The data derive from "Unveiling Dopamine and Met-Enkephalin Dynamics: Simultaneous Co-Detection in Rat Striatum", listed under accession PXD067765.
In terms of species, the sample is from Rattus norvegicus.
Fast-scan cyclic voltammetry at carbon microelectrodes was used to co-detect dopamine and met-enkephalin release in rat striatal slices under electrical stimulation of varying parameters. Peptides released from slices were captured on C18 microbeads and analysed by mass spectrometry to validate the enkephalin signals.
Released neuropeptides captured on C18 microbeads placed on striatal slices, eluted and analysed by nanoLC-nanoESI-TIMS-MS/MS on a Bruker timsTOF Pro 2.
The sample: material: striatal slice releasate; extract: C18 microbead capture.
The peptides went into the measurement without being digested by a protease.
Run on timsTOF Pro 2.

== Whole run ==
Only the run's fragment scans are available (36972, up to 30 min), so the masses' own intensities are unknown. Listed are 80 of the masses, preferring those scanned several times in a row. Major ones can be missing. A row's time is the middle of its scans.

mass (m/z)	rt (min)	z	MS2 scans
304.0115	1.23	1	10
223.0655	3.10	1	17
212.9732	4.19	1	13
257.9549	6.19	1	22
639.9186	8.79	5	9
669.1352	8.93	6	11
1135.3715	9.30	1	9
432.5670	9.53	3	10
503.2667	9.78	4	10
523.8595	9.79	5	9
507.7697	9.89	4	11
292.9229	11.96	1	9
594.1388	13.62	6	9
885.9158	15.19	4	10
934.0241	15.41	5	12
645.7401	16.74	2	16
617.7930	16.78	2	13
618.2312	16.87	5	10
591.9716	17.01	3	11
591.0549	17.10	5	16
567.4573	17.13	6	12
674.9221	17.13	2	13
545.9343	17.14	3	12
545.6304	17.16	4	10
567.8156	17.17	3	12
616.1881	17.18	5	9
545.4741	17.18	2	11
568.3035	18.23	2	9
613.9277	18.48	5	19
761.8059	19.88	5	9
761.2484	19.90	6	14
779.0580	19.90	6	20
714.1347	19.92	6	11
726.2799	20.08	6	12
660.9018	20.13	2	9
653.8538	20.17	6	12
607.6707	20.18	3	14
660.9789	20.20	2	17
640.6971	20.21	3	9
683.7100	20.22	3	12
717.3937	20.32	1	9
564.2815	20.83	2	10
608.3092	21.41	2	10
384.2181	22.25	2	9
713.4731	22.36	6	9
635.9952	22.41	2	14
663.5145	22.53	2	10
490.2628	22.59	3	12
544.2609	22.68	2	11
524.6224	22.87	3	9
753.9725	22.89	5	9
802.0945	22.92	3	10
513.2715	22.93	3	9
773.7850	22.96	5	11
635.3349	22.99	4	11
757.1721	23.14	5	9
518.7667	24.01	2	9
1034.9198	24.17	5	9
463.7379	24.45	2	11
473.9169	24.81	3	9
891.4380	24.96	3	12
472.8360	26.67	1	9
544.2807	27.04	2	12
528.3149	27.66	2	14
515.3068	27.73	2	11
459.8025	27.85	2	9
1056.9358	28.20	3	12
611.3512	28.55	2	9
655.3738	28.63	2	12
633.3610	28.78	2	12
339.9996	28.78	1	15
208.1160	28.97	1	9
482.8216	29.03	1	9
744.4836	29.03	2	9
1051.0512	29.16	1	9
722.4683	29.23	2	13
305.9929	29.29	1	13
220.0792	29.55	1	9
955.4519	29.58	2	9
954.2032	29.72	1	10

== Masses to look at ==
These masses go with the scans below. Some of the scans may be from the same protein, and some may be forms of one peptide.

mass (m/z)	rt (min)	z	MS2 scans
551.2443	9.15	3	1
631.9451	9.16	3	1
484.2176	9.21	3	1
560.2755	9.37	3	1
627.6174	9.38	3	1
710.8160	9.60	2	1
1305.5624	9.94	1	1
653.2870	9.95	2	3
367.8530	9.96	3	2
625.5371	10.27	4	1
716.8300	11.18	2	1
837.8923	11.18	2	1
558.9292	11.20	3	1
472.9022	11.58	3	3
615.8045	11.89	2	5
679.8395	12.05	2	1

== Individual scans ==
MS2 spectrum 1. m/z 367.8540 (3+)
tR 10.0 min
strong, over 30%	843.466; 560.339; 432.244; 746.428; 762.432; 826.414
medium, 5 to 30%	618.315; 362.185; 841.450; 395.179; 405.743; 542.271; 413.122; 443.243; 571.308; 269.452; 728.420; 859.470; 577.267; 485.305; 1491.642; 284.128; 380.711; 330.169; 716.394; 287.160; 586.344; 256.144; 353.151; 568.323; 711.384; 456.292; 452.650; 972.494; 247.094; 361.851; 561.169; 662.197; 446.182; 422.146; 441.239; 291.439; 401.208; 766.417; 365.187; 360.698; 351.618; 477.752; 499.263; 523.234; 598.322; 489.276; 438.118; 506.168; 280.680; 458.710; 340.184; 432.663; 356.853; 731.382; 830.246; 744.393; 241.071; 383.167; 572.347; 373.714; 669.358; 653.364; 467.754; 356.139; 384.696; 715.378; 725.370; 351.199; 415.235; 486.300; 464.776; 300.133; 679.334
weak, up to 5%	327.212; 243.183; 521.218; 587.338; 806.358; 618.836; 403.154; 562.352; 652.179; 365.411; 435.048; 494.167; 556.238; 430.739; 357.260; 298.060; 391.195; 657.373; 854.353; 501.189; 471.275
Marked peaks: 432.244 -> y3, 560.339 -> y4, 280.680 -> y4(2+), 746.428 -> y5, 373.714 -> y5(2+), 843.466 -> y6, 972.494 -> y7, 356.139 -> b3, 826.414 -> b6, 415.235 -> y3-17, 728.420 -> y5-18, 365.187 -> y5-17(2+), 477.752 -> y7-18(2+), 241.071 -> b2-18, 361.851 -> precursor-18(3+), 362.185 -> precursor-17(3+), 471.275 -> int WKR, 568.323 -> int PWKR
What it could be:
* EEPWKREK	98%

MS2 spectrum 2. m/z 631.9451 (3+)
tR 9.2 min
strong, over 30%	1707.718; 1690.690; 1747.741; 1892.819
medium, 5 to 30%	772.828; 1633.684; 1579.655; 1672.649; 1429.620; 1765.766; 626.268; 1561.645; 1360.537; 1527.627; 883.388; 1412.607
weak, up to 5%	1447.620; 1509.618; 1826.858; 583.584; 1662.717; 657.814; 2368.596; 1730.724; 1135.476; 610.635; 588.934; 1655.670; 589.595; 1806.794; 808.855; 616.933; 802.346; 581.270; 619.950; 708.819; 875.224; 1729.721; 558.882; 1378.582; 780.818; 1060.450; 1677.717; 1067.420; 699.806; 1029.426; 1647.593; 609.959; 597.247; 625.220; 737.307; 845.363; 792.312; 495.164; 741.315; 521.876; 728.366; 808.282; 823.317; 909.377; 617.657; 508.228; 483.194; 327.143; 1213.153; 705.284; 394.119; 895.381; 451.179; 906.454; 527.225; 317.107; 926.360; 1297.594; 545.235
Marked peaks: 657.814 -> y11(2+), 1429.620 -> y12, 772.828 -> y13(2+), 1707.718 -> y14, 1806.794 -> y15, 1060.450 -> b9, 1633.684 -> b14, 1747.741 -> b15, 1067.420 -> y9-18, 1297.594 -> y11-17, 1412.607 -> y12-17, 1527.627 -> y13-17, 1690.690 -> y14-17, 845.363 -> y14-18(2+), 895.381 -> y15-17(2+), 792.312 -> b7-17, 808.855 -> b14-17(2+), 1729.721 -> b15-18, 1730.724 -> b15-17, 626.268 -> precursor-17(3+), 394.119 -> int YDD, 495.164 -> int YDDT
What it could be:
* SVYDDTKNHRESNSNQ	99%

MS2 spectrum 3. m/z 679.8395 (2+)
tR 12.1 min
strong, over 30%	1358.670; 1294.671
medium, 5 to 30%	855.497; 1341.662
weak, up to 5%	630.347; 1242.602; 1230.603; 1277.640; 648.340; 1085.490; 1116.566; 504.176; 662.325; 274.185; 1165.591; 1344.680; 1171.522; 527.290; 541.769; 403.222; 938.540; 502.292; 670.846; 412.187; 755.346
Marked peaks: 274.185 -> y2, 403.222 -> y3, 502.292 -> y4, 630.347 -> y5, 855.497 -> y7, 1116.566 -> y9, 1230.603 -> y10, 504.176 -> b5, 1085.490 -> b10, 938.540 -> y8-64, 1358.670 -> precursor
What it could be:
* GANNM[Oxidation]PKQVEVR	99%

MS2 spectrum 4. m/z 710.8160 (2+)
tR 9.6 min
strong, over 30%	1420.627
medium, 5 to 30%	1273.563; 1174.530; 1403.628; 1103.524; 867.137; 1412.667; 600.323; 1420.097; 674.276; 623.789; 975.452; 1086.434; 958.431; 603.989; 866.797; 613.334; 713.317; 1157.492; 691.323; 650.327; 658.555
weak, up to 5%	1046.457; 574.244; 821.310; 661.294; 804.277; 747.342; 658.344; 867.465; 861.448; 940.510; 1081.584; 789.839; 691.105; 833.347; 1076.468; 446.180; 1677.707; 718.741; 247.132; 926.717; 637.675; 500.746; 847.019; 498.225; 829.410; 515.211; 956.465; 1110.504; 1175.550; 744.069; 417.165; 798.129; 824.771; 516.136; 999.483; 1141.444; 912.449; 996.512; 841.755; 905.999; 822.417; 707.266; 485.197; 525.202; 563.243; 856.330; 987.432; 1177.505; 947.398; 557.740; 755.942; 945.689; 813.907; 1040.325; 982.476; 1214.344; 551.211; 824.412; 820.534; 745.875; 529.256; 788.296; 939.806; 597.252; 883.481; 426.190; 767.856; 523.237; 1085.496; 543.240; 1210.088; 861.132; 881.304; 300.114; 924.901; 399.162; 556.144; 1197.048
Marked peaks: 247.132 -> y2, 600.323 -> y5, 747.342 -> y6, 975.452 -> y8, 1103.524 -> y10, 446.180 -> b5, 674.276 -> b7, 821.310 -> b8, 1046.457 -> b10, 1174.530 -> b11, 1273.563 -> b12, 958.431 -> y8-17, 1085.496 -> y10-18, 543.240 -> y10-18(2+), 300.114 -> b3-18, 804.277 -> b8-17, 515.211 -> b10-17(2+), 1110.504 -> b11-64, 1157.492 -> b11-17, 1420.627 -> precursor, 1175.550 -> b11 iso1
What it could be:
* STEGANNM[Oxidation]PKQVE	99%

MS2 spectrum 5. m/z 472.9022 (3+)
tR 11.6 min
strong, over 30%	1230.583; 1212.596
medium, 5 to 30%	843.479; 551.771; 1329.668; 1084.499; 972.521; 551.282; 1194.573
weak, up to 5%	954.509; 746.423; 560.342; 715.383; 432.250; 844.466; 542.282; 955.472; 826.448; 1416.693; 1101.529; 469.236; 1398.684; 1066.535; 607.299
Against scan 1, this peptide measures about 315.14 Da heavier. Recurring here: that scan's y3, y4, y5 and y6.
Marked peaks: 432.250 -> y3, 560.342 -> y4, 746.423 -> y5, 843.479 -> y6, 972.521 -> y7, 1101.529 -> y8, 551.282 -> y8(2+), 1230.583 -> y9, 1329.668 -> y10, 826.448 -> y6-17, 954.509 -> y7-18, 955.472 -> y7-17, 1084.499 -> y8-17, 542.282 -> y8-18(2+), 1212.596 -> y9-18, 607.299 -> y9-17(2+), 1416.693 -> precursor
What it could be:
* SVEEEPWKREK	99%

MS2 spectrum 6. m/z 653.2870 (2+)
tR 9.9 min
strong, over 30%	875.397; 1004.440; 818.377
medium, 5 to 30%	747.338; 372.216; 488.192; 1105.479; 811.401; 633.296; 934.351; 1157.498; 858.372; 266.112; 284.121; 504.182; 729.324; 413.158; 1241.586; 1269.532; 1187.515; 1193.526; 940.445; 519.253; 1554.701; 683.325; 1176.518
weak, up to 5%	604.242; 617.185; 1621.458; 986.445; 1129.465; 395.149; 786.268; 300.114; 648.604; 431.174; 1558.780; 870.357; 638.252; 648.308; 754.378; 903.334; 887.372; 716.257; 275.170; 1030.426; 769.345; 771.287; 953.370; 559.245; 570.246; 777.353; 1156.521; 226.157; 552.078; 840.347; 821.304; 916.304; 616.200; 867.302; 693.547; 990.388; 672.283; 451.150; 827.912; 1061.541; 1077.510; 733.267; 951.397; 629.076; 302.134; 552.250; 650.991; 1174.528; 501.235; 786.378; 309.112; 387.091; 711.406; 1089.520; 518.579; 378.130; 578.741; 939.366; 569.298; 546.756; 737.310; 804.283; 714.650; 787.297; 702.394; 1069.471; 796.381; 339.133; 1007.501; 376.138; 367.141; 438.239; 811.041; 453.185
Marked peaks: 275.170 -> y2, 372.216 -> y3, 519.253 -> y4, 633.296 -> y5, 747.338 -> y6, 818.377 -> y7, 875.397 -> y8, 1004.440 -> y9, 1105.479 -> y10, 302.134 -> b3, 431.174 -> b4, 488.192 -> b5, 934.351 -> b9, 569.298 -> y5-64, 754.378 -> y7-64, 811.401 -> y8-64, 858.372 -> y8-17, 940.445 -> y9-64, 986.445 -> y9-18, 1174.528 -> y11-18, 284.121 -> b3-18, 413.158 -> b4-18, 870.357 -> b9-64, 226.157 -> int PK
What it could be:
* [Acetyl]-ASTEGANNM[Oxidation]PKQ	99%

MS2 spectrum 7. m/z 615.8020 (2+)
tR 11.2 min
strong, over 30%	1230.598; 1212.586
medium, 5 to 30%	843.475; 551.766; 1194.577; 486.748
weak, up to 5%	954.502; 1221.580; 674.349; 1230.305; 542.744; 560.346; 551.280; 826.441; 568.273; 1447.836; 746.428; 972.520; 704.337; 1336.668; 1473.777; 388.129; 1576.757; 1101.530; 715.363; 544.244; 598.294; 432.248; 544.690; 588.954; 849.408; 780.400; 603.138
Against scan 1, this peptide measures about 129.05 Da heavier. The peaks in common include scan 1's y3, y4, y5 and y6. Shifted by that mass: that scan's y7 to 1101.530 (y8 here).
Marked peaks: 432.248 -> y3, 560.346 -> y4, 746.428 -> y5, 843.475 -> y6, 972.520 -> y7, 486.748 -> y7(2+), 1101.530 -> y8, 551.280 -> y8(2+), 388.129 -> b3, 542.744 -> b8(2+), 826.441 -> y6-17, 954.502 -> y7-18, 1230.598 -> precursor
What it could be:
* EEEPWKREK	99%

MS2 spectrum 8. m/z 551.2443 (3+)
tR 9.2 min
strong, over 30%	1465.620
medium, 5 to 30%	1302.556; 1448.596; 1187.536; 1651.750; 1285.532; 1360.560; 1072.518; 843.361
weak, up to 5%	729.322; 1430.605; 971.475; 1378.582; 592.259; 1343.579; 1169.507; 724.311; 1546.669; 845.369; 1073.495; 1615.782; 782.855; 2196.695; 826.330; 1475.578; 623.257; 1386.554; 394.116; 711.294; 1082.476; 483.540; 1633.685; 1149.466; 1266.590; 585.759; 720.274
Marked peaks: 592.259 -> y5, 729.322 -> y6, 843.361 -> y7, 971.475 -> y8, 1072.518 -> y9, 1187.536 -> y10, 1302.556 -> y11, 1465.620 -> y12, 782.855 -> y13(2+), 1546.669 -> b13, 711.294 -> y6-18, 826.330 -> y7-17, 1169.507 -> y10-18, 585.759 -> y10-17(2+), 1285.532 -> y11-17, 1448.596 -> y12-17, 724.311 -> y12-18(2+), 394.116 -> int YDD
What it could be:
* SVYDDTKNHRESNS	99%

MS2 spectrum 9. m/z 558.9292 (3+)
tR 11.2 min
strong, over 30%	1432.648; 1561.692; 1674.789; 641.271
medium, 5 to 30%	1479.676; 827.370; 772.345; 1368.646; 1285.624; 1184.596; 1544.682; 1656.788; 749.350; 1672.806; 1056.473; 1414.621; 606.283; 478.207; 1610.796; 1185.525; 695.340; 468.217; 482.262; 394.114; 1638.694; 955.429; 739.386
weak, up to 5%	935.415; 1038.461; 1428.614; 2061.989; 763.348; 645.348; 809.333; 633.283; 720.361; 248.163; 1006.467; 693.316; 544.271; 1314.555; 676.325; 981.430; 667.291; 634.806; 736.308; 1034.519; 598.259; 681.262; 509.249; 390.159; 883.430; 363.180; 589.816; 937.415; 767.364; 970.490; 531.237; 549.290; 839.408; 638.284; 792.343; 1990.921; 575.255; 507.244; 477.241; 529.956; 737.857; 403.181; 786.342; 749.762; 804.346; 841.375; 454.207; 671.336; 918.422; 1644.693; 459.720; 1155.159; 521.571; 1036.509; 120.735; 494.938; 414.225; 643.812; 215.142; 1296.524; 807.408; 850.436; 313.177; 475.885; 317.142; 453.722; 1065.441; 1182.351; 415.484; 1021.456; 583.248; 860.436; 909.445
Marked peaks: 248.163 -> y2, 363.180 -> y3, 478.207 -> y4, 641.271 -> y5, 827.370 -> y7, 955.429 -> y8, 1056.473 -> y9, 1184.596 -> y10, 1285.624 -> y11, 1432.648 -> y12, 1561.692 -> y13, 390.159 -> b3, 720.361 -> b6, 935.415 -> b8, 468.217 -> b8(2+), 1034.519 -> b9, 809.333 -> y7-18, 937.415 -> y8-18, 1038.461 -> y9-18, 634.806 -> y11-17(2+), 1368.646 -> y12-64, 1414.621 -> y12-18, 1544.682 -> y13-17, 772.345 -> y13-18(2+), 918.422 -> b8-17, 459.720 -> b8-17(2+), 509.249 -> b9-17(2+), 215.142 -> a2, 1674.789 -> precursor, 317.142 -> int TQS, 394.114 -> int YDD
What it could be:
* IEM[Oxidation]TKTQSVYDDTK	99%

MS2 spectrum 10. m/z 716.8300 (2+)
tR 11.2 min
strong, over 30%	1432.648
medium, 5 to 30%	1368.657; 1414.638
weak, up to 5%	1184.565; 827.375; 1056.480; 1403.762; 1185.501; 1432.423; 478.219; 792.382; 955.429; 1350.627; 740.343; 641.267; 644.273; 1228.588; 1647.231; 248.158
Against scan 9, this peptide measures about 242.12 Da lighter. Shared peaks include that scan's y2, y5, y7 and y9. Moved by the same mass: that scan's b9 to 792.382 (b7 here).
Marked peaks: 248.158 -> y2, 641.267 -> y5, 740.343 -> y6, 827.375 -> y7, 1056.480 -> y9, 1184.565 -> y10, 478.219 -> b4, 792.382 -> b7, 955.429 -> b8, 1185.501 -> b10, 1432.648 -> precursor
What it could be:
* M[Oxidation]TKTQSVYDDTK	99%

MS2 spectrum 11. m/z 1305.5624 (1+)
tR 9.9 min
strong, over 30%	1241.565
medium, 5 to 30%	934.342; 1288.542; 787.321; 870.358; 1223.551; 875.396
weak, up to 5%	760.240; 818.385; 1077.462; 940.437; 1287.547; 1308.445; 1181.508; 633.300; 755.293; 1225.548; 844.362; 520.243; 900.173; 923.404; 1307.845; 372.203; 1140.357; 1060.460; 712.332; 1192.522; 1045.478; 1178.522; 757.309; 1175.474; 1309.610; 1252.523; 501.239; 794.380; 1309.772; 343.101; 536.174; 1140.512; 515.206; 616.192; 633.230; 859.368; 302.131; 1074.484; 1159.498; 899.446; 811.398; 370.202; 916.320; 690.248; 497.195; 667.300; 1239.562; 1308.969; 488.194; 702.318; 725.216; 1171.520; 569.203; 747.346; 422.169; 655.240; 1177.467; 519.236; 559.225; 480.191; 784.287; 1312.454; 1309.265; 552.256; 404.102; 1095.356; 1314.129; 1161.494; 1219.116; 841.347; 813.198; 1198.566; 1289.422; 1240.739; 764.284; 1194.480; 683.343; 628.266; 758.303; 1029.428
Same neutral mass as scan 6, in a different charge state and at about the same time. Shared peaks include scan 6's b3, b5, b9, y5, y6, y7 and y8.
Marked peaks: 633.300 -> y5, 747.346 -> y6, 818.385 -> y7, 875.396 -> y8, 1192.522 -> y11, 302.131 -> b3, 488.194 -> b5, 559.225 -> b6, 787.321 -> b8, 934.342 -> b9, 1159.498 -> b11, 501.239 -> y4-18, 683.343 -> y6-64, 811.398 -> y8-64, 940.437 -> y9-64, 1175.474 -> y11-17, 870.358 -> b9-64, 916.320 -> b9-18, 1241.565 -> precursor-64, 1287.547 -> precursor-18, 1288.542 -> precursor-17
What it could be:
* [Acetyl]-ASTEGANNM[Oxidation]PKQ	99%

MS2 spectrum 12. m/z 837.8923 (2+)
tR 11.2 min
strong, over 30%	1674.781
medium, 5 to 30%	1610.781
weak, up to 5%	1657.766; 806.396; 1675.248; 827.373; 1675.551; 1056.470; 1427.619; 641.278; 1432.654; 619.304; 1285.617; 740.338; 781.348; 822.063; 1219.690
The same neutral mass as scan 9, in a different charge state and at about the same time. Shared peaks include that scan's y5, y7, y9, y11 and y12.
Marked peaks: 641.278 -> y5, 740.338 -> y6, 827.373 -> y7, 1056.470 -> y9, 1285.617 -> y11, 1432.654 -> y12, 781.348 -> y13(2+), 619.304 -> b5, 1427.619 -> b12, 1674.781 -> precursor
What it could be:
* IEM[Oxidation]TKTQSVYDDTK	90%

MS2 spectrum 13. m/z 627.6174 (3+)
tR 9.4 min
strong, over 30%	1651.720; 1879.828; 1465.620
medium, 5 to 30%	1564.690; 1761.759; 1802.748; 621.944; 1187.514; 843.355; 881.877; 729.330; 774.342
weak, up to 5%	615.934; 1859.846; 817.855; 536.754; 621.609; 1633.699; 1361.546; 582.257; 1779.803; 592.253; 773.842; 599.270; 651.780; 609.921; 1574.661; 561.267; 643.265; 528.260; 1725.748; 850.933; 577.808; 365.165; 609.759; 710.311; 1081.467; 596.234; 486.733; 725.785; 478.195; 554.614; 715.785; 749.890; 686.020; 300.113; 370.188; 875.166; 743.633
Compared with scan 8, the neutral mass is about 229.12 Da heavier. Shared peaks include that scan's y5, y6, y7, y10 and y12.
Marked peaks: 592.253 -> y5, 729.330 -> y6, 365.165 -> y6(2+), 843.355 -> y7, 536.754 -> y9(2+), 1187.514 -> y10, 651.780 -> y11(2+), 1465.620 -> y12, 1564.690 -> y13, 1651.720 -> y14, 1779.803 -> y15, 1574.661 -> b13, 528.260 -> y9-17(2+), 643.265 -> y11-17(2+), 773.842 -> y13-18(2+), 774.342 -> y13-17(2+), 1633.699 -> y14-18, 817.855 -> y14-17(2+), 1761.759 -> y15-18, 881.877 -> y15-17(2+), 300.113 -> b3-17, 561.267 -> b5-18, 621.609 -> precursor-18(3+), 621.944 -> precursor-17(3+)
What it could be:
* TQSVYDDTKNHRESNS	99%

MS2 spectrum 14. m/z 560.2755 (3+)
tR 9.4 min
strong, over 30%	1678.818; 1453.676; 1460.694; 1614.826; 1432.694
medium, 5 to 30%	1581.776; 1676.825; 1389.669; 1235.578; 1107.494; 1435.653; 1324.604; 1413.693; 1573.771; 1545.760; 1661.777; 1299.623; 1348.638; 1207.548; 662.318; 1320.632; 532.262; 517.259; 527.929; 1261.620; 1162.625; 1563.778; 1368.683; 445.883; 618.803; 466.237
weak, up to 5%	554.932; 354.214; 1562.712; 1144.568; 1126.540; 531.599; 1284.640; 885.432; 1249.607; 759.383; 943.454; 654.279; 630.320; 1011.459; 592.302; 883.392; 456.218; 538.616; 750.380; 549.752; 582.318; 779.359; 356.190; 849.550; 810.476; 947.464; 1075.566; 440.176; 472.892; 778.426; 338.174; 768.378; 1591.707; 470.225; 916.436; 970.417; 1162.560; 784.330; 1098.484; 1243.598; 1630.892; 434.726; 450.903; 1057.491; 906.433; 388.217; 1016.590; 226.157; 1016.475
Marked peaks: 356.190 -> y3, 1453.676 -> y12, 1581.776 -> y13, 527.929 -> y13(3+), 226.157 -> b2, 354.214 -> b3, 582.318 -> b5, 618.803 -> b10(2+), 662.318 -> b11(2+), 1460.694 -> b12, 1573.771 -> b13, 338.174 -> y3-18, 1162.560 -> y10-64, 1261.620 -> y11-64, 1389.669 -> y12-64, 1435.653 -> y12-18, 1563.778 -> y13-18, 1432.694 -> a12, 1678.818 -> precursor
What it could be:
* PKQVEVRM[Oxidation]HDSHLS	99%

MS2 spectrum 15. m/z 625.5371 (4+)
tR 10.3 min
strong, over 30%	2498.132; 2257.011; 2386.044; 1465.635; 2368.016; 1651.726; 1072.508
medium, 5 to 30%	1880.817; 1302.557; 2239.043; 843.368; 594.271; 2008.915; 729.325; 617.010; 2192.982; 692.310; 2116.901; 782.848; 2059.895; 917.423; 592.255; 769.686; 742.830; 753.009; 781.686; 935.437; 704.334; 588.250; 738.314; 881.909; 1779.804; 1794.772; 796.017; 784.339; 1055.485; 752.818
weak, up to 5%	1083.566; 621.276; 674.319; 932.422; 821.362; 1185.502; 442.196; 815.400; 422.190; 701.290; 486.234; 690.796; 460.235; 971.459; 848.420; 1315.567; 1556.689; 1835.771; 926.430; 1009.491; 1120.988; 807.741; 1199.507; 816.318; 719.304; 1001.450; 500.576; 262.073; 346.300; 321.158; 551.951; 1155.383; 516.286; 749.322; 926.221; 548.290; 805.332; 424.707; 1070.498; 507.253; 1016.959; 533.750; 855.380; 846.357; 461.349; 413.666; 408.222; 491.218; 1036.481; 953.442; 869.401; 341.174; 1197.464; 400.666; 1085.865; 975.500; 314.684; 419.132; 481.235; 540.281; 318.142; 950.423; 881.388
Compared with scan 12, the neutral mass is about 824.35 Da heavier. Shifted by that mass: scan 12's y5 to 1465.635 (y12 here), y7 to 1651.726 (y14 here), y9 to 1880.817 (y16 here), y12 to 2257.011 (y19 here).
Marked peaks: 592.255 -> y5, 729.325 -> y6, 843.368 -> y7, 422.190 -> y7(2+), 971.459 -> y8, 486.234 -> y8(2+), 1072.508 -> y9, 594.271 -> y10(2+), 1302.557 -> y11, 1465.635 -> y12, 782.848 -> y13(2+), 1651.726 -> y14, 1779.804 -> y15, 1880.817 -> y16, 2008.915 -> y17, 1055.485 -> y18(2+), 2257.011 -> y19, 753.009 -> y19(3+), 2386.044 -> y20, 796.017 -> y20(3+), 491.218 -> b4, 848.420 -> b7, 424.707 -> b7(2+), 935.437 -> b8, 2192.982 -> b18, 419.132 -> y4-17, 413.666 -> y7-17(2+), 953.442 -> y8-18, 881.388 -> y15-18(2+), 932.422 -> y16-17(2+), 2239.043 -> y19-18, 2368.016 -> y20-18, 917.423 -> b8-18, 621.276 -> precursor-17(4+)
What it could be:
* IEM[Oxidation]TKTQSVYDDTKNHRESNS	99%

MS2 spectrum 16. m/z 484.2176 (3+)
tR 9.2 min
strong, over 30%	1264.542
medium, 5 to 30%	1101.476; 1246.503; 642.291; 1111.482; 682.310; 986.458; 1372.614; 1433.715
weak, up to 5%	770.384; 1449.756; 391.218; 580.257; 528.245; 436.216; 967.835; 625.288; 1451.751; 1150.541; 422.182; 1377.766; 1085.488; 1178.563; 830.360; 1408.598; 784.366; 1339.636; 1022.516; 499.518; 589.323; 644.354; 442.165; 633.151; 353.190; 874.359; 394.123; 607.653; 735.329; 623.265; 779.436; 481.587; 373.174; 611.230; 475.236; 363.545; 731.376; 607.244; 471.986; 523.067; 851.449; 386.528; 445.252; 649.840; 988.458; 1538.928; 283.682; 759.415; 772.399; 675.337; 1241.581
Against scan 8, this peptide measures about 201.08 Da lighter. Moved by the same mass: scan 8's y6 to 528.245 (y4 here), y7 to 642.291 (y5 here), y8 to 770.384 (y6 here), y10 to 986.458 (y8 here), y11 to 1101.476 (y9 here).
Marked peaks: 528.245 -> y4, 642.291 -> y5, 770.384 -> y6, 436.216 -> y7(2+), 986.458 -> y8, 1101.476 -> y9, 1264.542 -> y10, 422.182 -> y10(3+), 682.310 -> y11(2+), 373.174 -> y3-18, 394.123 -> int YDD
What it could be:
* SVYDDTKNHRES	99%

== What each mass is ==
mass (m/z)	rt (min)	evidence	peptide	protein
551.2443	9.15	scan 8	SVYDDTKNHRESNS	Slc1a2
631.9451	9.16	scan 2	SVYDDTKNHRESNSNQ	Slc1a2
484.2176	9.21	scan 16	SVYDDTKNHRES	Slc1a2
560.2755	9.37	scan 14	PKQVEVRM[Oxidation]HDSHLS	Slc1a2
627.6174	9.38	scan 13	TQSVYDDTKNHRESNS	Slc1a2
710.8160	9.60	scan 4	STEGANNM[Oxidation]PKQVE	Slc1a2
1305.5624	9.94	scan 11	[Acetyl]-ASTEGANNM[Oxidation]PKQ	Slc1a2
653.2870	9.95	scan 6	[Acetyl]-ASTEGANNM[Oxidation]PKQ	Slc1a2
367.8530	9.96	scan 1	EEPWKREK	Slc1a2
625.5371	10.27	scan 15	IEM[Oxidation]TKTQSVYDDTKNHRESNS	Slc1a2
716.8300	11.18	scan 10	M[Oxidation]TKTQSVYDDTK	Slc1a2
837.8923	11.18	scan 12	IEM[Oxidation]TKTQSVYDDTK	Slc1a2
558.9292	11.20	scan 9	IEM[Oxidation]TKTQSVYDDTK	Slc1a2
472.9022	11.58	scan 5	SVEEEPWKREK	Slc1a2
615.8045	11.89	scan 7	EEEPWKREK	Slc1a2
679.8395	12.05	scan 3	GANNM[Oxidation]PKQVEVR	Slc1a2

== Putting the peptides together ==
- Scans 1, 2, 3, 4, 5, 6, 7, 8, 9, 10, 11, 12, 13, 14, 15 and 16: 14 peptides of Excitatory amino acid transporter 2 (Slc1a2, P31596). These scans cover residues 2-24, 513-535 and 563-573 of its 573 residues.